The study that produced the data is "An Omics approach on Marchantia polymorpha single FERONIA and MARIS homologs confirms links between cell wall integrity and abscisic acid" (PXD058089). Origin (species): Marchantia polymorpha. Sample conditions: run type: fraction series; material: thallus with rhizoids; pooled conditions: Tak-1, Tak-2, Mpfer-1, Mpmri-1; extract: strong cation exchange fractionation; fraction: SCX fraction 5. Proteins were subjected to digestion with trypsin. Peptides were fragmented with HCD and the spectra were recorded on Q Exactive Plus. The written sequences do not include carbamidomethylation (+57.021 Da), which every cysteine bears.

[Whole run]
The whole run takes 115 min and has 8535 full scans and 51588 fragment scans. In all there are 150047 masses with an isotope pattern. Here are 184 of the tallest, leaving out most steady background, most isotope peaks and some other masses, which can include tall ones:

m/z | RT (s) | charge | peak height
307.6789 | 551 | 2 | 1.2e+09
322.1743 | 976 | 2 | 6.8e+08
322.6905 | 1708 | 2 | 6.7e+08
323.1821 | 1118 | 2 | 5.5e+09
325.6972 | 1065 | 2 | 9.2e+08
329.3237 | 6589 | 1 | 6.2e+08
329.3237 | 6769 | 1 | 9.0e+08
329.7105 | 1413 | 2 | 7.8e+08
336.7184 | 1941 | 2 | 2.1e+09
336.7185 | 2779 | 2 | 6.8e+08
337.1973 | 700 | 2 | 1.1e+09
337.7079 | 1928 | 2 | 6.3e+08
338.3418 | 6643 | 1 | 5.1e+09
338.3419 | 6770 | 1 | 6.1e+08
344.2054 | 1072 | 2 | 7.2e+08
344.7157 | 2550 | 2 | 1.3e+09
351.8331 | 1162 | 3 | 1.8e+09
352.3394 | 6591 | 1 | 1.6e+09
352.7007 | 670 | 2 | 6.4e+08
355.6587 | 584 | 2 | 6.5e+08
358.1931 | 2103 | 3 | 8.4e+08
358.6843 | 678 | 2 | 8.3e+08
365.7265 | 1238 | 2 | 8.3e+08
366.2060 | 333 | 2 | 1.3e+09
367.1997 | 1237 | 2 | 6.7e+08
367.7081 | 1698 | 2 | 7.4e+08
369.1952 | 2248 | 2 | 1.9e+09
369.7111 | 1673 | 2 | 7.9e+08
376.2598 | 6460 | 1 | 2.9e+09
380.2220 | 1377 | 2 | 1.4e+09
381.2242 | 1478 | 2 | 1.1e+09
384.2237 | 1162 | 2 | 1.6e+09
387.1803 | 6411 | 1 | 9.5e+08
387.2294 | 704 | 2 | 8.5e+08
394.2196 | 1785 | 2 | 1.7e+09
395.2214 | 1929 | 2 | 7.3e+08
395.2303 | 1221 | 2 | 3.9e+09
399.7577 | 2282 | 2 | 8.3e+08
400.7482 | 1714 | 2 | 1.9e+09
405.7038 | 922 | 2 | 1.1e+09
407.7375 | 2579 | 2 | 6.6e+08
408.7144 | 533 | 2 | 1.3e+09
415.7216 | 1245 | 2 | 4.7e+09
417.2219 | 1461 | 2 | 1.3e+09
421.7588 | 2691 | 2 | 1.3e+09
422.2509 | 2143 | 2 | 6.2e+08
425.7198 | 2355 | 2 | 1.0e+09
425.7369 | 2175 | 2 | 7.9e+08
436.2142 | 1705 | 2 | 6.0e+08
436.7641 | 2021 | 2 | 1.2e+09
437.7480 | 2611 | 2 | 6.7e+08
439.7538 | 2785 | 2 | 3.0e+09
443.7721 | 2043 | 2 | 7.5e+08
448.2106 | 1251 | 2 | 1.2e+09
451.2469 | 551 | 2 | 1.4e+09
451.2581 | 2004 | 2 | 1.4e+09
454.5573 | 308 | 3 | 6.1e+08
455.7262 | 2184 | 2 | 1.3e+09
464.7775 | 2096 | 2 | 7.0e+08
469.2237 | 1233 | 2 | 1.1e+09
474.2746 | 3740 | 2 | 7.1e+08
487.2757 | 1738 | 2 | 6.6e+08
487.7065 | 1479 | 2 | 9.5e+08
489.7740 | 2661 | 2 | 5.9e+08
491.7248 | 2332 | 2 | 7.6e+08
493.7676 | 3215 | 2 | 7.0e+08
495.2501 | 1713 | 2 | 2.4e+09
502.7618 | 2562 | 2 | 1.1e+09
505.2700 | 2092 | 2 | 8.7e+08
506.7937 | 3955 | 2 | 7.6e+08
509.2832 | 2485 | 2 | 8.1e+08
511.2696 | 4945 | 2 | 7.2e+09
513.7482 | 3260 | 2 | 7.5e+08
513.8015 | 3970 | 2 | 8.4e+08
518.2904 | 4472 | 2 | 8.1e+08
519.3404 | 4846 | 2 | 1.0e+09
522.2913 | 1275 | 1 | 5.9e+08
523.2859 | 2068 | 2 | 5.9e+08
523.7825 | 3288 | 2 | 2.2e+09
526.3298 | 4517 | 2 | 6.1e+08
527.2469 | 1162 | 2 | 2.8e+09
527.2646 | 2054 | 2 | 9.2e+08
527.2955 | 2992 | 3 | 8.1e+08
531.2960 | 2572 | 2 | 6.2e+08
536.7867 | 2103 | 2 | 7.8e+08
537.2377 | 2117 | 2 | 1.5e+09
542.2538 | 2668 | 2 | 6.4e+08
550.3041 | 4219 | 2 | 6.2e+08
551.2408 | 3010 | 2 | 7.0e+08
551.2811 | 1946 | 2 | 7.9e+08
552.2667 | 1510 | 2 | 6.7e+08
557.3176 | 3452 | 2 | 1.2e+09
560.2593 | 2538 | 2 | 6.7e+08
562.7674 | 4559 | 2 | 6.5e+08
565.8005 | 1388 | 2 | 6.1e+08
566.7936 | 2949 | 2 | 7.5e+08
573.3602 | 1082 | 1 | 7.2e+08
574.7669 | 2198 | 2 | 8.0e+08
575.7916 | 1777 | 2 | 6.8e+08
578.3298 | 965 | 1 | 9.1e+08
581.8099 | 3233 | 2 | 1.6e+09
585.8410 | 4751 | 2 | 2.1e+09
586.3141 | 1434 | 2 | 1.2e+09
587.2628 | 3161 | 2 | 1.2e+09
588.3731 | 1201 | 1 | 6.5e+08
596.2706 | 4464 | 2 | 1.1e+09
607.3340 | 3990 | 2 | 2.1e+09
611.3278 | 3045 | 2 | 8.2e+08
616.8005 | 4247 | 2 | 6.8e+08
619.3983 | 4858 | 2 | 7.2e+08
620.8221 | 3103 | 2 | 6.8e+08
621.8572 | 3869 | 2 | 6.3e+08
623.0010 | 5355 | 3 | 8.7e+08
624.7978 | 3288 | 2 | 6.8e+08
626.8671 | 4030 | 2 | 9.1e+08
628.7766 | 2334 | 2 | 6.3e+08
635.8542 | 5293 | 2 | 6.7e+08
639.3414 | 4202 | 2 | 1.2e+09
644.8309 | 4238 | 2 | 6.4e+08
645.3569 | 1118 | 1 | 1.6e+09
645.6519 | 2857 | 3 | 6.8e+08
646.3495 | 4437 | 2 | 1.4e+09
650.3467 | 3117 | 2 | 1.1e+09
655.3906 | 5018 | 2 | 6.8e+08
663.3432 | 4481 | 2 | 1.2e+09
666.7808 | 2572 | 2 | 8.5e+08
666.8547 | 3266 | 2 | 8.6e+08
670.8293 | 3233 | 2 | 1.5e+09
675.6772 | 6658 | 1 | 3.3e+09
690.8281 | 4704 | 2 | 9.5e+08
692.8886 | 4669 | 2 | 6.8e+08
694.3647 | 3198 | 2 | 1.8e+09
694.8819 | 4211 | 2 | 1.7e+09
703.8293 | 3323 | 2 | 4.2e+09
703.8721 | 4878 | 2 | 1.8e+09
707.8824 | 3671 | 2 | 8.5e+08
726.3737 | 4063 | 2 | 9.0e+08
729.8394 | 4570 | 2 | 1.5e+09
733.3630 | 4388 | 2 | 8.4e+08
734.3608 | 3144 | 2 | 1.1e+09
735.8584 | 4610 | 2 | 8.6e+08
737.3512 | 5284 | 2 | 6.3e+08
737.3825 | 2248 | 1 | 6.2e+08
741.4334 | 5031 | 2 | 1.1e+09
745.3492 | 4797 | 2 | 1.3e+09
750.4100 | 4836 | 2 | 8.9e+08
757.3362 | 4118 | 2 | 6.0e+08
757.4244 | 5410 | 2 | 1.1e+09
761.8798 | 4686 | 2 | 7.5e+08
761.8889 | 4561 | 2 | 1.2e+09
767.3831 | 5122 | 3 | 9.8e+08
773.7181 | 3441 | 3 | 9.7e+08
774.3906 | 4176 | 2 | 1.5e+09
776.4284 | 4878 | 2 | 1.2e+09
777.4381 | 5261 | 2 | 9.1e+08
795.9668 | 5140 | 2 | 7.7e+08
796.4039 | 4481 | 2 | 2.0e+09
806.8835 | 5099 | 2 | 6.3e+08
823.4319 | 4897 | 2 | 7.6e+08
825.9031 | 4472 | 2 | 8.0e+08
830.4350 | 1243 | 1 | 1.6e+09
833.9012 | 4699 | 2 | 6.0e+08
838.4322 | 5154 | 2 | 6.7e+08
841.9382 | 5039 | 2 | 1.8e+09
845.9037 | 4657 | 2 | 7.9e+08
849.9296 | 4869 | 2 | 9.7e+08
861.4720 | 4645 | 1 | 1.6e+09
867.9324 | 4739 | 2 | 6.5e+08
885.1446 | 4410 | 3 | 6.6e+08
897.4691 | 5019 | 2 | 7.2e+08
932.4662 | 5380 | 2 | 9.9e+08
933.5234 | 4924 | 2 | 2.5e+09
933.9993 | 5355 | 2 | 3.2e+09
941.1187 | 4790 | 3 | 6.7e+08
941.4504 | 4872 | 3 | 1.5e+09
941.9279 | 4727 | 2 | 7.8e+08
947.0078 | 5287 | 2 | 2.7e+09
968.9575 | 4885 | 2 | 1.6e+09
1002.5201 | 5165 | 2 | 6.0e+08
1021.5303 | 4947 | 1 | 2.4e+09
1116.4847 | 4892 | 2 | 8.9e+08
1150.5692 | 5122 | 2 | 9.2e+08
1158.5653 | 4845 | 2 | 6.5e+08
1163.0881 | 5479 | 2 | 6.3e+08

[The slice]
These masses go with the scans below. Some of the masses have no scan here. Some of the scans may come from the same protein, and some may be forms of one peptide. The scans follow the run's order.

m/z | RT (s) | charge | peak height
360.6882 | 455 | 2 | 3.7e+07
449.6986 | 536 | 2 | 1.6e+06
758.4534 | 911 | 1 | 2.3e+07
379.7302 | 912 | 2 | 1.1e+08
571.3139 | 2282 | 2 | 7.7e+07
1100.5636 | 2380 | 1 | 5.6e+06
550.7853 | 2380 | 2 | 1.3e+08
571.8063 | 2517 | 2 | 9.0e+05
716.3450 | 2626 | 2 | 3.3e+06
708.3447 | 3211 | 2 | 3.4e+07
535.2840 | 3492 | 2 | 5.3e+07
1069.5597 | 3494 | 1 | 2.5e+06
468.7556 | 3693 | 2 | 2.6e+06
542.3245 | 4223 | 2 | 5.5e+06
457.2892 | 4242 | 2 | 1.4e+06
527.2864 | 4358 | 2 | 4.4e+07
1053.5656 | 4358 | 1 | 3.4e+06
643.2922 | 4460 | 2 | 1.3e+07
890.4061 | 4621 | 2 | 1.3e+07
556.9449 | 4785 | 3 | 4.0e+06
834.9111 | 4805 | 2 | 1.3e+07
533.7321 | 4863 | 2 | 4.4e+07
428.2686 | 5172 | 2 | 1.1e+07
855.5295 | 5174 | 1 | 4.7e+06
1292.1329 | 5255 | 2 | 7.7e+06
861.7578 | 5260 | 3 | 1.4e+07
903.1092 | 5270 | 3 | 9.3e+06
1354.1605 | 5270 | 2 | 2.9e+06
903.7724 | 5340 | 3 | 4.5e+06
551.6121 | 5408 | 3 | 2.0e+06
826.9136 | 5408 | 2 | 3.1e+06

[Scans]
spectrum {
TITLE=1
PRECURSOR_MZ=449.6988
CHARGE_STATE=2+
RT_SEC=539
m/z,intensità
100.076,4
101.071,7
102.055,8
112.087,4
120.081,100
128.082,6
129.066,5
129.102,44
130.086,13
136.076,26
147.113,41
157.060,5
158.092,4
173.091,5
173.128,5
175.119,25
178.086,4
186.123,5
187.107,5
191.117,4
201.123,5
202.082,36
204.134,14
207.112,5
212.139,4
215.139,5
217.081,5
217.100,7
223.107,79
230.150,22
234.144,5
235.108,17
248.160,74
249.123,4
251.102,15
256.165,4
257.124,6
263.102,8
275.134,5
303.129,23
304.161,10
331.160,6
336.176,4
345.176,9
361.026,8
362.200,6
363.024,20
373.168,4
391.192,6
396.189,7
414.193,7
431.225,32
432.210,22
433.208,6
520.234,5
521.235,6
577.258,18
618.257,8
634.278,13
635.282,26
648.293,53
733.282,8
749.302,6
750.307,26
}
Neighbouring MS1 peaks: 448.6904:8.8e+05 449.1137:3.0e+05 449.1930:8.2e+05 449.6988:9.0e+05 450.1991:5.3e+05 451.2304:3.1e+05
Potential peptides:
1) SYAGESER, 95%
Source protein: AAA+ ATPase domain-containing protein (AXG93_2520s1210, A0A176W588)
Peak identities:
y1 +R: 175.119
y2 +E: 304.161
y3 +S: 391.192
y4 +E: 520.234
y5 +G: 577.258
y6 +A: 648.293
b2 +SY: 251.102
y1-NH3: 158.092
a2: 223.107
Imm-E: 102.055
Imm-R-NH3: 112.087
Imm-Y: 136.076

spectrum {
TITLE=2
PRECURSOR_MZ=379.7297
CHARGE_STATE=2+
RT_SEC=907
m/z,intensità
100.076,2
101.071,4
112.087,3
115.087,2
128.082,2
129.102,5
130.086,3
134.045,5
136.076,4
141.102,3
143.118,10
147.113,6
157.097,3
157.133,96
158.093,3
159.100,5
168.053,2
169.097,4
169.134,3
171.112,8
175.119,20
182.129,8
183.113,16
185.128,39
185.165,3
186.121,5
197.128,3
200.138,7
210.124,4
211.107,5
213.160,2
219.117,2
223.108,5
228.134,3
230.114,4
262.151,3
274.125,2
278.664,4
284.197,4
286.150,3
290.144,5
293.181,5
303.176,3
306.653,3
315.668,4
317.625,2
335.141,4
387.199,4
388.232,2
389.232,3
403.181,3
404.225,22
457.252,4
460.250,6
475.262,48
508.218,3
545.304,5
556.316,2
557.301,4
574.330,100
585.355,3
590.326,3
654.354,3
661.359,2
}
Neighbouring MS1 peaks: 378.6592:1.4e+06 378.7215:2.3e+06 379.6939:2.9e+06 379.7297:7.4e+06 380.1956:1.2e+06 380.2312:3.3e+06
Potential peptides:
1) AIVATQR, 99%
Source protein: assimilatory sulfite reductase (ferredoxin) (AXG93_2520s1130, A0A176W3K7)
Peak identities:
y1 +R: 175.119
y2 +Q: 303.176
y3 +T: 404.225
y4 +A: 475.262
y5 +V: 574.330
b2 +AI: 185.128
b3 +V: 284.197
y1-NH3: 158.093
y2-NH3: 286.150
y3-NH3: 387.199
y4-H2O: 457.252
y5-H2O: 556.316
y5-NH3: 557.301
y5-H2O^2+: 278.664
a2: 157.133
internal VA-CO: 143.118
internal VA: 171.112
internal IV-CO: 185.165
internal IV: 213.160
internal TQ: 230.114
Imm-Q: 101.071
Imm-R-NH3: 112.087

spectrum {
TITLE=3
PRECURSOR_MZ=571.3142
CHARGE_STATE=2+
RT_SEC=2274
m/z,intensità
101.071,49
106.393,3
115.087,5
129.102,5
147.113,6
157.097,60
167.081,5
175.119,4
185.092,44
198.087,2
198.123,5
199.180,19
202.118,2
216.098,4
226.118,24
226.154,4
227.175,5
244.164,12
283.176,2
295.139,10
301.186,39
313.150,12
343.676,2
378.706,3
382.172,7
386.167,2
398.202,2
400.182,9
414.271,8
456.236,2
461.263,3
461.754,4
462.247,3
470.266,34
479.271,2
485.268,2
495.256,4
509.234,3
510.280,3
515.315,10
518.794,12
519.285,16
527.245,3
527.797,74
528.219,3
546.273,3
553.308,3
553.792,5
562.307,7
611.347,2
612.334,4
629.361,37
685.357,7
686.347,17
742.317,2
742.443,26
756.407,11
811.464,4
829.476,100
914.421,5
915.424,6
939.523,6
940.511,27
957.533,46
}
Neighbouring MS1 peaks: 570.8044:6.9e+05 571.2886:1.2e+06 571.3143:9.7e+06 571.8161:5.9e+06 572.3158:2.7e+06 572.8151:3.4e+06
Potential peptides:
1) SPQSINTLGPK, 99%
Source protein: Uncharacterized protein (AXG93_2018s1110, A0A176WDF3)
Peak identities:
y1 +K: 147.113
y2 +P: 244.164
y3 +G: 301.186
y4 +L: 414.271
y5 +T: 515.315
y6 +N: 629.361
y7 +I: 742.443
y8 +S: 829.476
y9 +Q: 957.533
y9^2+: 479.271
y10^2+ +P: 527.797
b2 +SP: 185.092
b3 +Q: 313.150
b4 +S: 400.182
y1-H2O: 129.102
y2-H2O: 226.154
y3-H2O: 283.176
y6-H2O: 611.347
y6-NH3: 612.334
y8-H2O: 811.464
y9-H2O: 939.523
y9-NH3: 940.511
y9-H2O^2+: 470.266
y10-H2O^2+: 518.794
y10-NH3^2+: 519.285
b2-H2O: 167.081
b3-H2O: 295.139
b4-H2O: 382.172
b5-H2O: 495.256
a2: 157.097
prec-H2O^2+: 562.307
internal QS-H2O: 198.087
internal PQ-CO: 198.123
internal QS: 216.098
internal PQ: 226.118
Imm-Q: 101.071

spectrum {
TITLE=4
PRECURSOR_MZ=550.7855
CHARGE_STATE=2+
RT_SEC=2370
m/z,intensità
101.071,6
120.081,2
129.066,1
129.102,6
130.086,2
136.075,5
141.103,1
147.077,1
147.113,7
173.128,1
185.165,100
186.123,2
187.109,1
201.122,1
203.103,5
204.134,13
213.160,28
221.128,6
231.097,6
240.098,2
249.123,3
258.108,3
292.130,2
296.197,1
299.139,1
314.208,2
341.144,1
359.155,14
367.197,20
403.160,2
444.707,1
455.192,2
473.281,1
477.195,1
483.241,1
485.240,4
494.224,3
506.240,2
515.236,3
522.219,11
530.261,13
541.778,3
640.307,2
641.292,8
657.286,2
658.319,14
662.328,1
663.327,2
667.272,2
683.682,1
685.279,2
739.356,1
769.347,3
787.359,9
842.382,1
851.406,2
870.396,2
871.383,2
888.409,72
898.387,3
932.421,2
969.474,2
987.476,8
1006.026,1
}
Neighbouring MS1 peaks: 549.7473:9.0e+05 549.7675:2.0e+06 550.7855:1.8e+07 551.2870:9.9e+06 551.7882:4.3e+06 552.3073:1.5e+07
Potential peptides:
1) LVTEQYYGK, 99%
Source protein: assimilatory sulfite reductase (ferredoxin) (AXG93_2520s1130, A0A176W3K7)
Peak identities:
y1 +K: 147.113
y2 +G: 204.134
y3 +Y: 367.197
y4 +Y: 530.261
y5 +Q: 658.319
y6 +E: 787.359
y7 +T: 888.409
y7^2+: 444.707
y8 +V: 987.476
b2 +LV: 213.160
b3 +T: 314.208
y1-H2O: 129.102
y1-NH3: 130.086
y2-H2O: 186.123
y2-NH3: 187.109
y5-NH3: 641.292
y6-H2O: 769.347
y7-H2O: 870.396
y7-NH3: 871.383
y8-H2O: 969.474
y8-H2O^2+: 485.240
b3-H2O: 296.197
a2: 185.165
prec-H2O^2+: 541.778
internal VT-CO: 173.128
internal VT: 201.122
internal TE-CO: 203.103
internal TE: 231.097
internal EQ-H2O: 240.098
internal EQ: 258.108
internal QY: 292.130
internal TEQ-H2O: 341.144
internal TEQ: 359.155
internal QYY: 455.192
internal TEQY: 522.219
Imm-Q: 101.071
Imm-Y: 136.075

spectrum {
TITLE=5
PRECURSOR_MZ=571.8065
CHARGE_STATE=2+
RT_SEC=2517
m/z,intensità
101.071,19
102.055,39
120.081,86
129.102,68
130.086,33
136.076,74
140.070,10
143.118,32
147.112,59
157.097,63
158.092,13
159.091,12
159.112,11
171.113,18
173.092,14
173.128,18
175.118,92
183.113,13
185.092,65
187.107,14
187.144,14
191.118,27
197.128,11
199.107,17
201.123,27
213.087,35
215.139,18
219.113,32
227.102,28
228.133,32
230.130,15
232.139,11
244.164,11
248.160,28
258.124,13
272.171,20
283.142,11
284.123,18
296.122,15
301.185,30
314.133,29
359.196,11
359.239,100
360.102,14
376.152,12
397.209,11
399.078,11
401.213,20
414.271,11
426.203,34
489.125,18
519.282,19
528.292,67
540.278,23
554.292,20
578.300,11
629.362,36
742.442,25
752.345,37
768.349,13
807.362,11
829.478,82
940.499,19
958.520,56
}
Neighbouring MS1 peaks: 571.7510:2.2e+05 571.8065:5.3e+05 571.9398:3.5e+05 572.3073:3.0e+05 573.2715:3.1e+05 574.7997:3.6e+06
Compared with scan 3, the neutral mass is about 0.98 Da heavier. Recurring here: scan 3's b2, y1, y2, y3, y4, y6, y7 and y8. Shifted by that mass, divided by the ion's charge: scan 3's b3 to 314.133, y9 to 958.520, y10^2+ to 528.292.
Potential peptides:
1) SPQ[Deamidated]SINTLGPK, 99%
Source protein: Uncharacterized protein (AXG93_2018s1110, A0A176WDF3)
Peak identities:
y1 +K: 147.112
y2 +P: 244.164
y3 +G: 301.185
y4 +L: 414.271
y6 +NT: 629.362
y7 +I: 742.442
y8 +S: 829.478
y9 +Q[Deamidated]: 958.520
y10^2+ +P: 528.292
b2 +SP: 185.092
b3 +Q[Deamidated]: 314.133
y1-H2O: 129.102
y1-NH3: 130.086
y9-H2O: 940.499
y10-H2O^2+: 519.282
b3-H2O: 296.122
a2: 157.097

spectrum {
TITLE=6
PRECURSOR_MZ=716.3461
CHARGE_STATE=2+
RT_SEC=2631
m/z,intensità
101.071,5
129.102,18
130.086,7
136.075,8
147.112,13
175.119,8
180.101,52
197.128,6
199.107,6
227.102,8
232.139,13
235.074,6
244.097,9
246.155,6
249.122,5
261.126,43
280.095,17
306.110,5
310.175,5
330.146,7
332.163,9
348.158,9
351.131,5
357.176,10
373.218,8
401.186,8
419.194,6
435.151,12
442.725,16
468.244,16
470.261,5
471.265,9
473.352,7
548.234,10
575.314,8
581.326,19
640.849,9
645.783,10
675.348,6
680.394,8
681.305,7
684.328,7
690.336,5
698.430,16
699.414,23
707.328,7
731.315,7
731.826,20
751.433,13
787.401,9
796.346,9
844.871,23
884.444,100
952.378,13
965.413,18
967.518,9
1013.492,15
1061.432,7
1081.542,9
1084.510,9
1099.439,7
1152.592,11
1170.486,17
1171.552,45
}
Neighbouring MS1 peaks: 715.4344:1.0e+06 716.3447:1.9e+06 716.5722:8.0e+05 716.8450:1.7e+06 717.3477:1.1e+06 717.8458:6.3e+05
Potential peptides:
1) IM[Oxidation]SAEPPDVTEAR, 99%
Source protein: assimilatory sulfite reductase (ferredoxin) (AXG93_2520s1130, A0A176W3K7)
Peak identities:
y1 +R: 175.119
y2 +A: 246.155
y5 +VTE: 575.314
y6 +D: 690.336
y7 +P: 787.401
y8 +P: 884.444
y8^2+: 442.725
y9 +E: 1013.492
y10 +A: 1084.510
y11 +S: 1171.552
b2 +IM[Oxidation]: 261.126
b3 +S: 348.158
b4 +A: 419.194
b5 +E: 548.234
b2-CH4SO: 197.128
b3-H2O: 330.146
b4-H2O: 401.186
prec-H2O^2+: 707.328
internal M[Oxidation]SA: 306.110
internal M[Oxidation]SAE: 435.151

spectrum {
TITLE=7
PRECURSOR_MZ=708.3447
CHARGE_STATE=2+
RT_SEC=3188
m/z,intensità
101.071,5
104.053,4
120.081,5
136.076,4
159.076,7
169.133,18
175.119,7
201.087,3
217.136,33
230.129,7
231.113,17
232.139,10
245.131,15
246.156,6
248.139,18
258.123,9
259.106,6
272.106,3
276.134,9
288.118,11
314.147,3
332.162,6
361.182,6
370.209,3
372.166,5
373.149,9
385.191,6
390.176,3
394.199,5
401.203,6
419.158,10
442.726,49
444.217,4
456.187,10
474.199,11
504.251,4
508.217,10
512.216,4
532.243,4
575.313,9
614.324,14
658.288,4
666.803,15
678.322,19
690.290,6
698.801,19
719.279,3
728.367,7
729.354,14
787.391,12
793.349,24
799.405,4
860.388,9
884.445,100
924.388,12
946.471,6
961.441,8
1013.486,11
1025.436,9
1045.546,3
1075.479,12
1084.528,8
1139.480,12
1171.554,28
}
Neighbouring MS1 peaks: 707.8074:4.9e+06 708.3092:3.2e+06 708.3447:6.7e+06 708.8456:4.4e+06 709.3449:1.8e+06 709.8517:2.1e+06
Compared with scan 6, this peptide measures about 16.00 Da lighter. Recurring here: that scan's y2, y5, y7, y8, y8^2+, y9, y10 and y11. Shifted by that mass: scan 6's b3 to 332.162, b5 to 532.243.
Potential peptides:
1) IMSAEPPDVTEAR, 99%
Source protein: assimilatory sulfite reductase (ferredoxin) (AXG93_2520s1130, A0A176W3K7)
Peak identities:
y1 +R: 175.119
y2 +A: 246.156
y5 +VTE: 575.313
y7 +PD: 787.391
y7^2+: 394.199
y8 +P: 884.445
y8^2+: 442.726
y9 +E: 1013.486
y10 +A: 1084.528
y11 +S: 1171.554
b2 +IM: 245.131
b3 +S: 332.162
b5 +AE: 532.243
b4-H2O: 385.191
a2: 217.136
a5: 504.251
internal SA: 159.076
internal AE: 201.087
internal SAE: 288.118
internal VTEA: 401.203
internal MSAE: 419.158
Imm-M: 104.053
Probably co-isolated: QFNTMDGIM[Oxidation]EGR/2 at m/z 707.81, with y2 232.139, b2 276.134, y3 361.182, b3 390.176, y4 508.217, y6 678.322, y7 793.349, y8 924.388, y9 1025.436, y10 1139.480

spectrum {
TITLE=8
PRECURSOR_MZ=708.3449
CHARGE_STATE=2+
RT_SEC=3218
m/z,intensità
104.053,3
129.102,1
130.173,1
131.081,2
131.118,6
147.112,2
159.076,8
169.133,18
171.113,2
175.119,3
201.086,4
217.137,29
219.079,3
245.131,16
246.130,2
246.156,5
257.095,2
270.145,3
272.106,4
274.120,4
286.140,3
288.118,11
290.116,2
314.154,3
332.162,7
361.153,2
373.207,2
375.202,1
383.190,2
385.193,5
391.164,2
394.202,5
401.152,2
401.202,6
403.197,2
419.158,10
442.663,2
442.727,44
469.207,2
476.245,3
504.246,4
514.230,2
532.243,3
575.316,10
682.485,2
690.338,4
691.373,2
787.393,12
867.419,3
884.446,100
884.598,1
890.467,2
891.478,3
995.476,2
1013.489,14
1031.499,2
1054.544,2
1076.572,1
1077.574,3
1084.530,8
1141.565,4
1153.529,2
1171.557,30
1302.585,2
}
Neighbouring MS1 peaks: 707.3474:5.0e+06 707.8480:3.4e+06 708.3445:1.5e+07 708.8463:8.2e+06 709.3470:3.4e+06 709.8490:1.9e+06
The same precursor as scan 7. Shared peaks include scan 7's y5, y7, y7^2+, y8, y8^2+, y9, y10 and y11.
Potential peptides:
1) IMSAEPPDVTEAR, 99%
Source protein: assimilatory sulfite reductase (ferredoxin) (AXG93_2520s1130, A0A176W3K7)
Peak identities:
y1 +R: 175.119
y2 +A: 246.156
y3 +E: 375.202
y4 +T: 476.245
y5 +V: 575.316
y6 +D: 690.338
y7 +P: 787.393
y7^2+: 394.202
y8 +P: 884.446
y8^2+: 442.727
y9 +E: 1013.489
y10 +A: 1084.530
y11 +S: 1171.557
b2 +IM: 245.131
b3 +S: 332.162
b4 +A: 403.197
b5 +E: 532.243
y8-NH3: 867.419
y9-H2O: 995.476
b3-H2O: 314.154
b4-H2O: 385.193
b5-H2O: 514.230
a2: 217.137
a5: 504.246
internal SA-CO: 131.081
internal SA: 159.076
internal AE: 201.086
internal MS: 219.079
internal MSA-H2O: 272.106
internal SAE: 288.118
internal MSA: 290.116
internal VTEA: 401.202
internal MSAE: 419.158
Imm-M: 104.053

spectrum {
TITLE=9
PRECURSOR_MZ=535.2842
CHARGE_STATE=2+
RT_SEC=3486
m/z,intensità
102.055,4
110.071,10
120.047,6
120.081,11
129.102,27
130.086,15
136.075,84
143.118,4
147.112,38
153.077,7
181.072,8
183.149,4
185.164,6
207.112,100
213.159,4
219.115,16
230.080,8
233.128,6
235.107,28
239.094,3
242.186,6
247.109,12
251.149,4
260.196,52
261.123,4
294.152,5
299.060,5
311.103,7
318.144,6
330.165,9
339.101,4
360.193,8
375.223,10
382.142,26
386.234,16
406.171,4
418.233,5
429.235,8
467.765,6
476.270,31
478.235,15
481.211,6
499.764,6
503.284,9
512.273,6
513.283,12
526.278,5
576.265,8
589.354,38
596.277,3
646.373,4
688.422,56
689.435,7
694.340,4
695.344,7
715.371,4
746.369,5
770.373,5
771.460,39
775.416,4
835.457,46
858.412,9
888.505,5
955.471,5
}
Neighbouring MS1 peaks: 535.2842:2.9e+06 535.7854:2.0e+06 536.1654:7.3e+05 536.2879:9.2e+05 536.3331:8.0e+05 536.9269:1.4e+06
Potential peptides:
1) AYM[Oxidation]VITDLK, 99%
Source protein: Uncharacterized protein (AXG93_2018s1110, A0A176WDF3)
Peak identities:
y1 +K: 147.112
y2 +L: 260.196
y3 +D: 375.223
y4 +T: 476.270
y5 +I: 589.354
y6 +V: 688.422
y7 +M[Oxidation]: 835.457
y7^2+: 418.233
y8^2+ +Y: 499.764
b2 +AY: 235.107
b3 +M[Oxidation]: 382.142
b4 +V: 481.211
b6 +IT: 695.344
y1-H2O: 129.102
y1-NH3: 130.086
y2-H2O: 242.186
y7-CH4SO: 771.460
y7-CH4SO^2+: 386.234
y8-CH4SO^2+: 467.765
b3-CH4SO: 318.144
b7-CH4SO: 746.369
a2: 207.112
prec-CH4SO^2+: 503.284
prec-H2O^2+: 526.278
internal VI-CO: 185.164
internal VI: 213.159
internal M[Oxidation]V-CO: 219.115
internal M[Oxidation]V: 247.109
internal YM[Oxidation]: 311.103
internal ITD: 330.165
internal M[Oxidation]VI: 360.193
internal VITD: 429.235
Imm-Y: 136.075

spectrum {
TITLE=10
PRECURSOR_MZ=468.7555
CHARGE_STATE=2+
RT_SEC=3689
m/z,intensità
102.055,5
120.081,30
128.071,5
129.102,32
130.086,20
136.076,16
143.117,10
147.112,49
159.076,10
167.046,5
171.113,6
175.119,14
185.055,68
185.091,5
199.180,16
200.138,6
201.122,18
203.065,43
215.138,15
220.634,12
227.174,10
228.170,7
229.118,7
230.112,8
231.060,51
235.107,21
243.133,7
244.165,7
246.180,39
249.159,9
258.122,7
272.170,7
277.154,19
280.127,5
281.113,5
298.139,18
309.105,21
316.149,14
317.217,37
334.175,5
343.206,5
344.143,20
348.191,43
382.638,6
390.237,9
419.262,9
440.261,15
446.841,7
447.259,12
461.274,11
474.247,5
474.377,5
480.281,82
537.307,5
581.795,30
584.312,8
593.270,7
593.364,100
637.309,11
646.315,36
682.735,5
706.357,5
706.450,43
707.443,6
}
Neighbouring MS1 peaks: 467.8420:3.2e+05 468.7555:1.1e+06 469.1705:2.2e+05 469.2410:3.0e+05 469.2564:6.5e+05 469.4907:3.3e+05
Potential peptides:
1) DDILYAVK, 99%
Source protein: assimilatory sulfite reductase (ferredoxin) (AXG93_2520s1130, A0A176W3K7)
Peak identities:
y1 +K: 147.112
y2 +V: 246.180
y3 +A: 317.217
y4 +Y: 480.281
y5 +L: 593.364
y6 +I: 706.450
b2 +DD: 231.060
b3 +I: 344.143
y1-H2O: 129.102
y1-NH3: 130.086
y2-H2O: 228.170
a2: 203.065
a3: 316.149
internal AV-CO: 143.117
internal AV: 171.113
internal IL-CO: 199.180
internal DI-CO: 201.122
internal IL: 227.174
internal DI: 229.118
internal YA: 235.107
internal LY-CO: 249.159
internal LY: 277.154
internal YAV: 334.175
internal LYA: 348.191
internal ILY: 390.237
internal LYAV: 447.259
internal ILYA: 461.274
Imm-Y: 136.076

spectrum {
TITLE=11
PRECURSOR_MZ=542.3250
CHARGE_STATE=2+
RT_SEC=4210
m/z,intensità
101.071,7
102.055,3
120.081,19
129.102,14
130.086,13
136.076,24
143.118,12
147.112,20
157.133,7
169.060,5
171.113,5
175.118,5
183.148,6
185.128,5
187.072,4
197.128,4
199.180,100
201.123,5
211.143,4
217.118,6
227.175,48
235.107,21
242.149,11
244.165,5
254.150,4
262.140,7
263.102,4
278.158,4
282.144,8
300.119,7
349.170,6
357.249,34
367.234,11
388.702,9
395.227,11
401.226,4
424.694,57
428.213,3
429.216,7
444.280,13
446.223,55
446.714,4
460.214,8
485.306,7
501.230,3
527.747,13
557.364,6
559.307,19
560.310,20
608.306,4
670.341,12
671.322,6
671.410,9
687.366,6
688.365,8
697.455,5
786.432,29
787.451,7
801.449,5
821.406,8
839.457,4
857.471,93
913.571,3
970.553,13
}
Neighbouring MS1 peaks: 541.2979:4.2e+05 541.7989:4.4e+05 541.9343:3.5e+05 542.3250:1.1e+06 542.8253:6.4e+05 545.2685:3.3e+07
Potential peptides:
1) LLAN[Deamidated]NLSPLK, 95%
Source protein: Uncharacterized protein (AXG93_2018s1110, A0A176WDF3)
Peak identities:
y1 +K: 147.112
y3 +PL: 357.249
y4 +S: 444.280
y5 +L: 557.364
y6 +N: 671.410
y7 +N[Deamidated]: 786.432
y8 +A: 857.471
y9 +L: 970.553
b2 +LL: 227.175
y1-H2O: 129.102
y1-NH3: 130.086
y8-H2O: 839.457
b4-H2O: 395.227
a2: 199.180
internal LA-CO: 157.133
internal PL-CO: 183.148
internal LA: 185.128
internal AN[Deamidated]: 187.072
internal LS: 201.123
internal PL: 211.143

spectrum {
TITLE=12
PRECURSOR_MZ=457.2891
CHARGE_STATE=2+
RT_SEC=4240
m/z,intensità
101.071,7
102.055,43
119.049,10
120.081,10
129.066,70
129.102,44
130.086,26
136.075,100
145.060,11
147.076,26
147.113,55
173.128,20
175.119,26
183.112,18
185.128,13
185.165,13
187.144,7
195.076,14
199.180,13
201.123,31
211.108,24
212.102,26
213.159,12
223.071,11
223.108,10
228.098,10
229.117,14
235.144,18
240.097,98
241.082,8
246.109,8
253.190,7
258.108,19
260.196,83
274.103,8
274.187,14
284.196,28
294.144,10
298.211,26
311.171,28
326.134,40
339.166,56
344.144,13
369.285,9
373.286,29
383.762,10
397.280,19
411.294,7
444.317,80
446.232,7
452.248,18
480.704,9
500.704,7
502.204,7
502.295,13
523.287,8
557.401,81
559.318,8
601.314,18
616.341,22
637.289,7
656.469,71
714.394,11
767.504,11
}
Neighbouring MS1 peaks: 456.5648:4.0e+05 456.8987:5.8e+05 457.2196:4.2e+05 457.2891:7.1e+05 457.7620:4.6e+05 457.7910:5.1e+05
Potential peptides:
1) EQVLAILK, 98%
Source protein: Methyltransferase type 11 domain-containing protein (Mp_4g15090, A0AAF6BA30)
Peak identities:
y1 +K: 147.113
y2 +L: 260.196
y4 +AI: 444.317
y5 +L: 557.401
y6 +V: 656.469
b2 +EQ: 258.108
y1-H2O: 129.102
y1-NH3: 130.086
y7-NH3: 767.504
b2-H2O: 240.097
b2-NH3: 241.082
b3-H2O: 339.166
b4-H2O: 452.248
b5-H2O: 523.287
a1: 102.055
internal LA: 185.128
internal VL-CO: 185.165
internal VL: 213.159
internal VLA: 284.196
internal LAI: 298.211
internal VLAI: 397.280
internal LAIL: 411.294
Imm-Q: 101.071

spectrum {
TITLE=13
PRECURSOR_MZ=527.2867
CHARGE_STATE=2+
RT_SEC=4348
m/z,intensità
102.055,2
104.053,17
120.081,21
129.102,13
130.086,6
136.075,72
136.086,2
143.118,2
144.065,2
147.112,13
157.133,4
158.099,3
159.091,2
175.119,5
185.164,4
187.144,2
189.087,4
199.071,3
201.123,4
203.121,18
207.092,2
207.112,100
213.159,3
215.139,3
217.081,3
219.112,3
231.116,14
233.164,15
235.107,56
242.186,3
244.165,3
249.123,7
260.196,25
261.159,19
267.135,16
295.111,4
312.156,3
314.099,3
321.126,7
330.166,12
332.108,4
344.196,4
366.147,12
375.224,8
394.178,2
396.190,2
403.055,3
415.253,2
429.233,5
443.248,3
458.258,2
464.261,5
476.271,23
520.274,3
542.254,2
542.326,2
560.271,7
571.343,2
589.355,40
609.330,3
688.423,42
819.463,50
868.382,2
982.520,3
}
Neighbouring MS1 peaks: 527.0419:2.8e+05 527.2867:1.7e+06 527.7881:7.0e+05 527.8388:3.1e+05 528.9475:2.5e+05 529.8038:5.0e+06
Relative to scan 9, the neutral mass is about 16.00 Da lighter. The peaks in common include that scan's b2, y1, y2, y3, y4, y5 and y6. Shifted by that mass: that scan's b3 to 366.147, y7 to 819.463.
Potential peptides:
1) AYMVITDLK, 99%
Source protein: Uncharacterized protein (AXG93_2018s1110, A0A176WDF3)
Peak identities:
y1 +K: 147.112
y2 +L: 260.196
y3 +D: 375.224
y4 +T: 476.271
y5 +I: 589.355
y6 +V: 688.423
y7 +M: 819.463
y8 +Y: 982.520
b2 +AY: 235.107
b3 +M: 366.147
y1-H2O: 129.102
y1-NH3: 130.086
y2-H2O: 242.186
y4-H2O: 458.258
y5-H2O: 571.343
a2: 207.112
internal VI-CO: 185.164
internal IT-CO: 187.144
internal TD-CO: 189.087
internal TD-H2O: 199.071
internal MV-CO: 203.121
internal VI: 213.159
internal IT: 215.139
internal TD: 217.081
internal MV: 231.116
internal YM: 295.111
internal ITD-H2O: 312.156
internal ITD: 330.166
internal YMV: 394.178
internal VITD: 429.233
internal ITDL: 443.248
Imm-M: 104.053
Imm-Y: 136.075

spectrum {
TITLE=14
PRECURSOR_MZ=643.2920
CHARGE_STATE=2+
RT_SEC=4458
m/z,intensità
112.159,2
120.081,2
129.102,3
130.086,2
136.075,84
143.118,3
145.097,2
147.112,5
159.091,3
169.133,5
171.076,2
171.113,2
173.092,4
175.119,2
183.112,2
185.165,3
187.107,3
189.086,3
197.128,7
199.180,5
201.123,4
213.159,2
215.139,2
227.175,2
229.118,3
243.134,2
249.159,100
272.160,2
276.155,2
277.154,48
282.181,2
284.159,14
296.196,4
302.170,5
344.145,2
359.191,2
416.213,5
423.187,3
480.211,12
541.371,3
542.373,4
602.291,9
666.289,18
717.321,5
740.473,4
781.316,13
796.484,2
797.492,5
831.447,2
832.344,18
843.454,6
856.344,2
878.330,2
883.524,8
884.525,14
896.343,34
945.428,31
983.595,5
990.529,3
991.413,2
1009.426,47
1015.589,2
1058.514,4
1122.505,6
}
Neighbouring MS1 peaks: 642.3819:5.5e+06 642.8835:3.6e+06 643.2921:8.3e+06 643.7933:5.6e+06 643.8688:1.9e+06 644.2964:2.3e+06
Potential peptides:
1) YLIDDWGM[Oxidation]EK, 99%
Source protein: assimilatory sulfite reductase (ferredoxin) (AXG93_2520s1130, A0A176W3K7)
Peak identities:
y1 +K: 147.112
y2 +E: 276.155
y3 +M[Oxidation]: 423.187
y4 +G: 480.211
y5 +W: 666.289
y6 +D: 781.316
y7 +D: 896.343
y8 +I: 1009.426
y9 +L: 1122.505
b2 +YL: 277.154
y1-H2O: 129.102
y1-NH3: 130.086
y3-CH4SO: 359.191
y4-CH4SO: 416.213
y5-CH4SO: 602.291
y6-CH4SO: 717.321
y7-CH4SO: 832.344
y7-H2O: 878.330
y8-CH4SO: 945.428
y8-H2O: 991.413
y9-CH4SO: 1058.514
a2: 249.159
internal LI-CO: 199.180
internal ID-CO: 201.123
internal LI: 227.175
internal ID: 229.118
internal IDD: 344.145
Imm-Y: 136.075
Imm-W: 159.091

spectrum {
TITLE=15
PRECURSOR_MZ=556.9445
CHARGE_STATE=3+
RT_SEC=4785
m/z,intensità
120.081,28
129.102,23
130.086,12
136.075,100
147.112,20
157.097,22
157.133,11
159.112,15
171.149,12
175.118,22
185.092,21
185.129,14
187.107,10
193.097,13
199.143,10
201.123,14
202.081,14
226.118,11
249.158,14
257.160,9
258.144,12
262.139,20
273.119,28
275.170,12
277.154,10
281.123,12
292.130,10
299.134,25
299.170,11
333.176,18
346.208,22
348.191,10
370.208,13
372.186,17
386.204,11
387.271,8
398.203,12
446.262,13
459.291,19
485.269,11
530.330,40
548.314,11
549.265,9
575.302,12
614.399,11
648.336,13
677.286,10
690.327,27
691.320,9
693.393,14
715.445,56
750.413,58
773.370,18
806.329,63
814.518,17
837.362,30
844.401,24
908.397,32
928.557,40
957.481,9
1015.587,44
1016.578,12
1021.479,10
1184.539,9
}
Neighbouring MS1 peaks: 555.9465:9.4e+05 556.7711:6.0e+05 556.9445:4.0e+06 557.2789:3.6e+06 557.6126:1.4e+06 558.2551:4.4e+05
Potential peptides:
1) VSNALYLAM[Oxidation]DELADK, 99%
Source protein: assimilatory sulfite reductase (ferredoxin) (AXG93_2520s1130, A0A176W3K7)
Peak identities:
y1 +K: 147.112
y2 +D: 262.139
y3 +A: 333.176
y4 +L: 446.262
y5 +E: 575.302
y6 +D: 690.327
y7 +M[Oxidation]: 837.362
y8 +A: 908.397
y9 +L: 1021.479
y10 +Y: 1184.539
b2 +VS: 187.107
b4 +NA: 372.186
b5 +L: 485.269
b6 +Y: 648.336
y1-H2O: 129.102
y1-NH3: 130.086
y8-CH4SO: 844.401
y9-CH4SO: 957.481
a2: 159.112
internal SNA: 273.119
internal NAL: 299.170
internal ALY: 348.191
internal SNAL: 386.204
Imm-Y: 136.075

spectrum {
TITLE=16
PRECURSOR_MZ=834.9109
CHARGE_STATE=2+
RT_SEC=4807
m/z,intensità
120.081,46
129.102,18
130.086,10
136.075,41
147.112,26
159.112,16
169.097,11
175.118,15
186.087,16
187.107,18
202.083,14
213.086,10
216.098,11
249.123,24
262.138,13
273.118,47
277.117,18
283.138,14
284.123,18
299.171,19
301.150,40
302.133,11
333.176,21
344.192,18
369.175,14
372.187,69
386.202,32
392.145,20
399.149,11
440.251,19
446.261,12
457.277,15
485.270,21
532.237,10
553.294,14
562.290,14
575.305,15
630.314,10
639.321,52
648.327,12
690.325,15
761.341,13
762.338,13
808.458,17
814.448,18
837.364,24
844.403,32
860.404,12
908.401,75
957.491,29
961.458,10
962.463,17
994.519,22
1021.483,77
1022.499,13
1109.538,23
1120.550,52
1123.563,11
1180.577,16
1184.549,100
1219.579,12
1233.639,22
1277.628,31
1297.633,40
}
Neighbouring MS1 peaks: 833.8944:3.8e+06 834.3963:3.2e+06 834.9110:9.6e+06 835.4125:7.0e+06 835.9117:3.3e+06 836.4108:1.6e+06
Same neutral mass as scan 15, at another charge and at about the same time. Recurring here: scan 15's y3, y4, y5, y6, y7, y8, y9 and y10.
Potential peptides:
1) VSNALYLAM[Oxidation]DELADK, 99%
Source protein: assimilatory sulfite reductase (ferredoxin) (AXG93_2520s1130, A0A176W3K7)
Peak identities:
y1 +K: 147.112
y2 +D: 262.138
y3 +A: 333.176
y4 +L: 446.261
y5 +E: 575.305
y6 +D: 690.325
y7 +M[Oxidation]: 837.364
y8 +A: 908.401
y9 +L: 1021.483
y10 +Y: 1184.549
y11 +L: 1297.633
b2 +VS: 187.107
b3 +N: 301.150
b4 +A: 372.187
b5 +L: 485.270
b6 +Y: 648.327
y1-H2O: 129.102
y1-NH3: 130.086
y8-CH4SO: 844.403
y9-CH4SO: 957.491
y10-CH4SO: 1120.550
y11-CH4SO: 1233.639
b2-H2O: 169.097
b3-H2O: 283.138
b3-NH3: 284.123
b8-H2O: 814.448
b9-NH3: 962.463
a2: 159.112
a4: 344.192
a5: 457.277
internal NA: 186.087
internal SN: 202.083
internal SNA: 273.118
internal NAL: 299.171
internal SNAL: 386.202
Imm-Y: 136.075
Probably co-isolated: FEDPADGEAALTASFK/2 at m/z 834.89, with b2 277.117, b3 392.145, y5 553.294, y8 808.458, y10 994.519, y11 1109.538, y12 1180.577, y13 1277.628

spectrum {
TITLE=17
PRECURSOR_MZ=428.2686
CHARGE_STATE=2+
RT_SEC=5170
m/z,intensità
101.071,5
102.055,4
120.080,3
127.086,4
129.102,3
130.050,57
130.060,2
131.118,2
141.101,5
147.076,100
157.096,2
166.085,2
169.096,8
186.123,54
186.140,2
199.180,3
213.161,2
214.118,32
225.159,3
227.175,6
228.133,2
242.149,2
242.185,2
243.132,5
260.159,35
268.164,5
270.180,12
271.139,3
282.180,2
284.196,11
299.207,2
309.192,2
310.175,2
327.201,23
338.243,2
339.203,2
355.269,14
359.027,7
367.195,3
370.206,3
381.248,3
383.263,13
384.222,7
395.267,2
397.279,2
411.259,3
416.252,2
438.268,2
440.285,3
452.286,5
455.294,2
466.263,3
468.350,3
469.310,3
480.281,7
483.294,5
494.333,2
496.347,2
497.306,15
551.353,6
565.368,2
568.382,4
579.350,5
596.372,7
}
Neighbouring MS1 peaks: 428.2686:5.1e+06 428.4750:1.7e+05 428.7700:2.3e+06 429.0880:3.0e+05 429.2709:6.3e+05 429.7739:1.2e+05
Potential peptides:
1) NVLLGVLQ, 99%
Source protein: Uncharacterized protein (AXG93_2018s1110, A0A176WDF3)
Peak identities:
y1 +Q: 147.076
y2 +L: 260.159
y4 +GV: 416.252
b2 +NV: 214.118
b3 +L: 327.201
b4 +L: 440.285
b5 +G: 497.306
b6 +V: 596.372
y1-NH3: 130.050
y2-H2O: 242.149
y2-NH3: 243.132
b3-H2O: 309.192
b3-NH3: 310.175
b5-NH3: 480.281
b6-NH3: 579.350
a2: 186.123
a3: 299.207
a5: 469.310
a6: 568.382
internal GV-CO: 129.102
internal GV: 157.096
internal LL-CO: 199.180
internal VL: 213.161
internal LL: 227.175
internal LGV: 270.180
internal LLG: 284.196
internal VLLG: 383.263
Imm-Q: 101.071

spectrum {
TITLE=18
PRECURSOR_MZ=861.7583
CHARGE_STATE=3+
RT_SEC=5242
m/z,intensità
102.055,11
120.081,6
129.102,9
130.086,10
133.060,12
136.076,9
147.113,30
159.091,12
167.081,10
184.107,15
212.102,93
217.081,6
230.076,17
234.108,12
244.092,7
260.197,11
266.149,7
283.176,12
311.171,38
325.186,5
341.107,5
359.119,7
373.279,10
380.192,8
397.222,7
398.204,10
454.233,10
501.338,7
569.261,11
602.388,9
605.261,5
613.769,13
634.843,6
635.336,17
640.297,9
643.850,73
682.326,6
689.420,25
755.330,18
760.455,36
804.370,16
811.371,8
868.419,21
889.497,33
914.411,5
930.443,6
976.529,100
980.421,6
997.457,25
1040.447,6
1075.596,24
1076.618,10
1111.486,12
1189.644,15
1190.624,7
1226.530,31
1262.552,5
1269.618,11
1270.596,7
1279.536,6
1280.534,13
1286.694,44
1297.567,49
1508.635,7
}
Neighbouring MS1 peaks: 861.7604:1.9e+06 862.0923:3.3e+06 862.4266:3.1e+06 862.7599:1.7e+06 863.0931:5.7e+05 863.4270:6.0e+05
Potential peptides:
1) WPLNEDLENDAPNVSEASTQLIK, 98%
Source protein: assimilatory sulfite reductase (ferredoxin) (AXG93_2520s1130, A0A176W3K7)
Peak identities:
y1 +K: 147.113
y2 +I: 260.197
y3 +L: 373.279
y4 +Q: 501.338
y5 +T: 602.388
y6 +S: 689.420
y7 +A: 760.455
y8 +E: 889.497
y9 +S: 976.529
y10 +V: 1075.596
y11 +N: 1189.644
y12 +P: 1286.694
y12^2+: 643.850
b3 +WPL: 397.222
b6 +NED: 755.330
b7 +L: 868.419
b8 +E: 997.457
b10 +ND: 1226.530
b11 +A: 1297.567
y1-H2O: 129.102
y1-NH3: 130.086
y12-H2O^2+: 634.843
y12-NH3^2+: 635.336
b11-NH3: 1280.534
internal PN-CO: 184.107
internal PN: 212.102
internal SE: 217.081
internal ND: 230.076
internal NE: 244.092
internal PNV: 311.171
internal PLN: 325.186
internal NED-H2O: 341.107
internal NED: 359.119
internal PNVS: 398.204
Imm-E: 102.055
Imm-W: 159.091

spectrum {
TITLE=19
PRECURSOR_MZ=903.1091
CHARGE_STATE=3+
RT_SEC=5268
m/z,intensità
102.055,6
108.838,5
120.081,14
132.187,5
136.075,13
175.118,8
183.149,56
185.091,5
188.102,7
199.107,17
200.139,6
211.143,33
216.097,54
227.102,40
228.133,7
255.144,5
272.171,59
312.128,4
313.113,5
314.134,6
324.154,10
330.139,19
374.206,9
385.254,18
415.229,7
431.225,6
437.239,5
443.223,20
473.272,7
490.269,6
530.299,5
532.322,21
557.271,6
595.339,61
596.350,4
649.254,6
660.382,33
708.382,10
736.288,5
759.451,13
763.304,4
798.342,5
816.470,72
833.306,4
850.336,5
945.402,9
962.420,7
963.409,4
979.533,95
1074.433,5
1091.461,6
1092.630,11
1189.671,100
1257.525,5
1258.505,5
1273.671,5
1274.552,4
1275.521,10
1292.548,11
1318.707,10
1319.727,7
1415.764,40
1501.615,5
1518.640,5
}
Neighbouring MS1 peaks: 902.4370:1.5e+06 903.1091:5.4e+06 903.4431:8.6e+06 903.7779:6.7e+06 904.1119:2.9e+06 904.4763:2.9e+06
Potential peptides:
1) NTNINGSNFENSPEPIYGVQFLPR, 99%
Source protein: assimilatory sulfite reductase (ferredoxin) (AXG93_2520s1130, A0A176W3K7)
Peak identities:
y1 +R: 175.118
y2 +P: 272.171
y3 +L: 385.254
y4 +F: 532.322
y5 +Q: 660.382
y6 +V: 759.451
y7 +G: 816.470
y8 +Y: 979.533
y8^2+: 490.269
y10 +PI: 1189.671
y10^2+: 595.339
y11 +E: 1318.707
y12 +P: 1415.764
y12^2+: 708.382
b2 +NT: 216.097
b3 +N: 330.139
b4 +I: 443.223
b5 +N: 557.271
b9: 962.420
b10 +E: 1091.461
b12 +NS: 1292.548
b14 +PE: 1518.640
y2-NH3: 255.144
b3-H2O: 312.128
b3-NH3: 313.113
b8-NH3: 798.342
b9-NH3: 945.402
b12-NH3: 1275.521
b14-NH3: 1501.615
a2: 188.102
a4: 415.229
internal PI-CO: 183.149
internal SP: 185.091
internal PE-CO: 199.107
internal NI-CO: 200.139
internal PI: 211.143
internal PE: 227.102
internal NI: 228.133
internal SPE: 314.134
internal PEP: 324.154
internal PIY: 374.206
internal PIYG: 431.225
internal PEPI: 437.239
internal PIYGV: 530.299
Imm-E: 102.055
Imm-F: 120.081
Imm-Y: 136.075

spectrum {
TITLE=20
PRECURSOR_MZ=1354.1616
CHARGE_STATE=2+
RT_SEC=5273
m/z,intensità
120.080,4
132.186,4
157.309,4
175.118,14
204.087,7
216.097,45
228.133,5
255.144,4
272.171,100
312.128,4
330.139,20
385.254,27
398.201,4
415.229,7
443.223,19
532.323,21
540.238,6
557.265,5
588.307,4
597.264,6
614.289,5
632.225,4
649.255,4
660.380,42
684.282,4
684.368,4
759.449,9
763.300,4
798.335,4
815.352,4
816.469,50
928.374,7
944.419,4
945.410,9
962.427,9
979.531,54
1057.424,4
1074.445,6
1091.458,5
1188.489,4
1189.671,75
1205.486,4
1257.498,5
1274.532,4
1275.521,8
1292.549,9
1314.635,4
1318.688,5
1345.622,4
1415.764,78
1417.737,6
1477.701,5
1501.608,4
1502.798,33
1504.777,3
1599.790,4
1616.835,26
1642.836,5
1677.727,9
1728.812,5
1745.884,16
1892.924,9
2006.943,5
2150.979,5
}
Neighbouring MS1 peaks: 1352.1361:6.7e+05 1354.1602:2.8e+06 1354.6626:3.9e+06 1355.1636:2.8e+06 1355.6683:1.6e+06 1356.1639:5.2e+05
The same neutral mass as scan 19, in a different charge state and at about the same time. The peaks in common include scan 19's y3, y4, y5, y6, y7, y8, y10 and y12.
Potential peptides:
1) NTNINGSNFENSPEPIYGVQFLPR, 99%
Source protein: assimilatory sulfite reductase (ferredoxin) (AXG93_2520s1130, A0A176W3K7)
Peak identities:
y1 +R: 175.118
y2 +P: 272.171
y3 +L: 385.254
y4 +F: 532.323
y5 +Q: 660.380
y6 +V: 759.449
y7 +G: 816.469
y8 +Y: 979.531
y10 +PI: 1189.671
y12 +PE: 1415.764
y13 +S: 1502.798
y14 +N: 1616.835
y15 +E: 1745.884
b2 +NT: 216.097
b3 +N: 330.139
b4 +I: 443.223
b5 +N: 557.265
b6 +G: 614.289
b9 +SNF: 962.427
b12 +ENS: 1292.549
y2-NH3: 255.144
b3-H2O: 312.128
b5-NH3: 540.238
b6-NH3: 597.264
b8-NH3: 798.335
b9-H2O: 944.419
b9-NH3: 945.410
b10-NH3: 1074.445
b11-NH3: 1188.489
b12-H2O: 1274.532
b12-NH3: 1275.521
b14-NH3: 1501.608
a4: 415.229
internal NI: 228.133
Imm-F: 120.080

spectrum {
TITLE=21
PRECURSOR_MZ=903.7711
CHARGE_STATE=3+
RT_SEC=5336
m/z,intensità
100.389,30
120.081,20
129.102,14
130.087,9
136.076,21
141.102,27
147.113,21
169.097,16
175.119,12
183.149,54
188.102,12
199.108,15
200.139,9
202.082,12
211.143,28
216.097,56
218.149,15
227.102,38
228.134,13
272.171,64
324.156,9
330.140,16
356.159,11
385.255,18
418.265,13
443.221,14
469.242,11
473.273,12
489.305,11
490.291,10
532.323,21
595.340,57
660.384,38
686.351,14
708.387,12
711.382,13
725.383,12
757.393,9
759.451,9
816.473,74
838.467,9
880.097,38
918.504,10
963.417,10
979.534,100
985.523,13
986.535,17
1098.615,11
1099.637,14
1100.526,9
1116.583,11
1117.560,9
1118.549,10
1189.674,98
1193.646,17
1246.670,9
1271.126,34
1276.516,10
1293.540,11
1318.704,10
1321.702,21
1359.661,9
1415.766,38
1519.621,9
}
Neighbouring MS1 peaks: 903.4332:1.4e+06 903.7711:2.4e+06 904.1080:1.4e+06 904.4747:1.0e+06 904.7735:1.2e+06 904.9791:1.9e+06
Potential peptides:
1) NTNIN[Deamidated]GSNFENSPEPIYGVQFLPR as its M+1 isotope, 75%
2) NTNINGSN[Deamidated]FENSPEPIYGVQFLPR as its M+1 isotope, 15%
Source protein: assimilatory sulfite reductase (ferredoxin) (AXG93_2520s1130, A0A176W3K7)
Peak identities (first sequence):
y1 +R: 175.119
y2 +P: 272.171
y3 +L: 385.255
y4 +F: 532.323
y5 +Q: 660.384
y6 +V: 759.451
y7 +G: 816.473
y8 +Y: 979.534
y10 +PI: 1189.674
y10^2+: 595.340
y11 +E: 1318.704
y12 +P: 1415.766
y12^2+: 708.387
b2 +NT: 216.097
b3 +N: 330.140
b4 +I: 443.221
b9: 963.417
b12 +ENS: 1293.540
b14 +PE: 1519.621
b12-NH3: 1276.516
a2: 188.102
internal PI-CO: 183.149
internal PE-CO: 199.108
internal NI-CO: 200.139
internal SN: 202.082
internal PI: 211.143
internal PE: 227.102
internal NI: 228.134
internal PEP: 324.156
Imm-F: 120.081
Imm-Y: 136.076

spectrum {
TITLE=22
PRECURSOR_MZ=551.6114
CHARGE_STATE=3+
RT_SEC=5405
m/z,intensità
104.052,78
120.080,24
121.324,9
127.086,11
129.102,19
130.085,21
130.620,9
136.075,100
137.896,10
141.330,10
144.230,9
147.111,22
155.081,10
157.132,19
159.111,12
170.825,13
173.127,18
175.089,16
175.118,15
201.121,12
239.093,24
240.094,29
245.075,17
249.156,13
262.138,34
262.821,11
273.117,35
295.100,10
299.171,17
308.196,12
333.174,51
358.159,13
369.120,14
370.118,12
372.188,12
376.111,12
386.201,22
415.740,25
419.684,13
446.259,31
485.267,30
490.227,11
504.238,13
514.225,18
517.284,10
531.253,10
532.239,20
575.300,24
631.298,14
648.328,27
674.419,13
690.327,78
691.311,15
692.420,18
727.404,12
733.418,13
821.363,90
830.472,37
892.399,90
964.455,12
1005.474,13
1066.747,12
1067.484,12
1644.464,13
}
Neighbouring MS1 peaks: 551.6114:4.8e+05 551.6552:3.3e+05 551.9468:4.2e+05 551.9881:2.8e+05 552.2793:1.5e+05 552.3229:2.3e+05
Compared with scan 16, the neutral mass is about 15.99 Da lighter. The peaks in common include that scan's b5, b6, y1, y2, y3, y4, y5 and y6. Shifted by that mass: that scan's y7 to 821.363, y8 to 892.399, y9 to 1005.474.
Potential peptides:
1) VSNALYLAMDELADK, 99%
Source protein: assimilatory sulfite reductase (ferredoxin) (AXG93_2520s1130, A0A176W3K7)
Peak identities:
y1 +K: 147.111
y2 +D: 262.138
y3 +A: 333.174
y4 +L: 446.259
y5 +E: 575.300
y6 +D: 690.327
y7 +M: 821.363
y8 +A: 892.399
y9 +L: 1005.474
b4: 372.188
b5 +L: 485.267
b6 +Y: 648.328
y1-H2O: 129.102
y1-NH3: 130.085
b6-NH3: 631.298
a2: 159.111
internal DE: 245.075
internal SNA: 273.117
internal NAL: 299.171
internal DEL: 358.159
internal MDE: 376.111
internal SNAL: 386.201
Imm-M: 104.052
Imm-Y: 136.075

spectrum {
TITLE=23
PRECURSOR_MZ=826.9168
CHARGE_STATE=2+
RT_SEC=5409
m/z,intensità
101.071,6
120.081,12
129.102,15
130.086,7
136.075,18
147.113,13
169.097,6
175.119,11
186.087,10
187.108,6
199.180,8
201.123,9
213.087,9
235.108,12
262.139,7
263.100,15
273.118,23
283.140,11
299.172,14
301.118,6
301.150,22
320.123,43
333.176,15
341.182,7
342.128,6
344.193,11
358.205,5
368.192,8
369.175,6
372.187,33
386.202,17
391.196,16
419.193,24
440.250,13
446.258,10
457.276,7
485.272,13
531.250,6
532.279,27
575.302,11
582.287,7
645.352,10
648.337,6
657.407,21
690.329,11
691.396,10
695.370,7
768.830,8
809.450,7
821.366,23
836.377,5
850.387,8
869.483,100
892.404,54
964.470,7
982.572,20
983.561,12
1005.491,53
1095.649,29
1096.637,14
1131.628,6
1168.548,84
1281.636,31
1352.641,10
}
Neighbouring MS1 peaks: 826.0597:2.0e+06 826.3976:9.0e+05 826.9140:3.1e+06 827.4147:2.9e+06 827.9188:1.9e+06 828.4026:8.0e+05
The same neutral mass as scan 22, in a different charge state and at about the same time. Shared peaks include that scan's y2, y3, y4, y5, y6, y7, y8 and y9.
Potential peptides:
1) VSNALYLAMDELADK, 99%
Source protein: assimilatory sulfite reductase (ferredoxin) (AXG93_2520s1130, A0A176W3K7)
Peak identities:
y1 +K: 147.113
y2 +D: 262.139
y3 +A: 333.176
y4 +L: 446.258
y5 +E: 575.302
y6 +D: 690.329
y7 +M: 821.366
y8 +A: 892.404
y9 +L: 1005.491
y10 +Y: 1168.548
y11 +L: 1281.636
b2 +VS: 187.108
b3 +N: 301.150
b4 +A: 372.187
b5 +L: 485.272
b6 +Y: 648.337
y1-H2O: 129.102
y1-NH3: 130.086
b2-H2O: 169.097
b3-H2O: 283.140
a4: 344.193
a5: 457.276
internal NA: 186.087
internal SNA: 273.118
internal NAL: 299.172
internal SNAL: 386.202
Imm-Y: 136.075

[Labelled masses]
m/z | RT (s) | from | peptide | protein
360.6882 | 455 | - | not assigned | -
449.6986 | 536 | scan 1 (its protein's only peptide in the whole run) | SYAGESER | AAA+ ATPase domain-containing protein (A0A176W588) (rests on one peptide)
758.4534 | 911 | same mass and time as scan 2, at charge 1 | AIVATQR | assimilatory sulfite reductase (ferredoxin) (A0A176W3K7)
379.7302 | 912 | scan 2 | AIVATQR | assimilatory sulfite reductase (ferredoxin) (A0A176W3K7)
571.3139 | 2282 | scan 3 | SPQSINTLGPK | Uncharacterized protein (A0A176WDF3)
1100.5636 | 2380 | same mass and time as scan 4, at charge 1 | LVTEQYYGK | assimilatory sulfite reductase (ferredoxin) (A0A176W3K7)
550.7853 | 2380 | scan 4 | LVTEQYYGK | assimilatory sulfite reductase (ferredoxin) (A0A176W3K7)
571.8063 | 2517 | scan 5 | SPQ[Deamidated]SINTLGPK | Uncharacterized protein (A0A176WDF3)
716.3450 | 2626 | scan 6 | IM[Oxidation]SAEPPDVTEAR | assimilatory sulfite reductase (ferredoxin) (A0A176W3K7)
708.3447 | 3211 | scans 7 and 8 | IMSAEPPDVTEAR | assimilatory sulfite reductase (ferredoxin) (A0A176W3K7)
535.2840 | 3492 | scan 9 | AYM[Oxidation]VITDLK | Uncharacterized protein (A0A176WDF3)
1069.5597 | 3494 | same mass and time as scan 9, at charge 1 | AYM[Oxidation]VITDLK | Uncharacterized protein (A0A176WDF3)
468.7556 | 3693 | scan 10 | DDILYAVK | assimilatory sulfite reductase (ferredoxin) (A0A176W3K7)
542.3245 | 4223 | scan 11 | LLAN[Deamidated]NLSPLK | Uncharacterized protein (A0A176WDF3)
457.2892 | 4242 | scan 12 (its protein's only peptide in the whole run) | EQVLAILK | Methyltransferase type 11 domain-containing protein (A0AAF6BA30) (rests on one peptide)
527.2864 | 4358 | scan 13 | AYMVITDLK | Uncharacterized protein (A0A176WDF3)
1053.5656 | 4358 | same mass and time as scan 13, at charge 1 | AYMVITDLK | Uncharacterized protein (A0A176WDF3)
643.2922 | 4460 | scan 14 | YLIDDWGM[Oxidation]EK | assimilatory sulfite reductase (ferredoxin) (A0A176W3K7)
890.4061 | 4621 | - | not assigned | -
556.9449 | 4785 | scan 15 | VSNALYLAM[Oxidation]DELADK | assimilatory sulfite reductase (ferredoxin) (A0A176W3K7)
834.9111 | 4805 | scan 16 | VSNALYLAM[Oxidation]DELADK | assimilatory sulfite reductase (ferredoxin) (A0A176W3K7)
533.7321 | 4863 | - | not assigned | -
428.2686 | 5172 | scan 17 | NVLLGVLQ | Uncharacterized protein (A0A176WDF3)
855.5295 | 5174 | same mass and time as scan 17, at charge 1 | NVLLGVLQ | Uncharacterized protein (A0A176WDF3)
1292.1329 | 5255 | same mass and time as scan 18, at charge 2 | WPLNEDLENDAPNVSEASTQLIK | assimilatory sulfite reductase (ferredoxin) (A0A176W3K7)
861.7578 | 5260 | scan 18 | WPLNEDLENDAPNVSEASTQLIK | assimilatory sulfite reductase (ferredoxin) (A0A176W3K7)
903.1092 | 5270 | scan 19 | NTNINGSNFENSPEPIYGVQFLPR | assimilatory sulfite reductase (ferredoxin) (A0A176W3K7)
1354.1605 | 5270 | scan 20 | NTNINGSNFENSPEPIYGVQFLPR | assimilatory sulfite reductase (ferredoxin) (A0A176W3K7)
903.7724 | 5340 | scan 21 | NTNIN[Deamidated]GSNFENSPEPIYGVQFLPR as its M+1 isotope (uncertain) | assimilatory sulfite reductase (ferredoxin) (A0A176W3K7)
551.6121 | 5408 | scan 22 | VSNALYLAMDELADK | assimilatory sulfite reductase (ferredoxin) (A0A176W3K7)
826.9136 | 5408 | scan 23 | VSNALYLAMDELADK | assimilatory sulfite reductase (ferredoxin) (A0A176W3K7)

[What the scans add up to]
- Scans 2, 4, 6, 7, 8, 10, 14, 15, 16, 18, 19, 20, 21, 22 and 23: 8 peptides of assimilatory sulfite reductase (ferredoxin) (AXG93_2520s1130, A0A176W3K7). These scans cover residues 200-222, 253-267, 360-396, 463-477, 492-501 and 504-512 of its 804 residues.
- Scans 3, 5, 9, 11, 13 and 17: 4 peptides of Uncharacterized protein (AXG93_2018s1110, A0A176WDF3). These scans cover residues 43-52, 67-77, 91-99 and 143-150 of its 150 residues.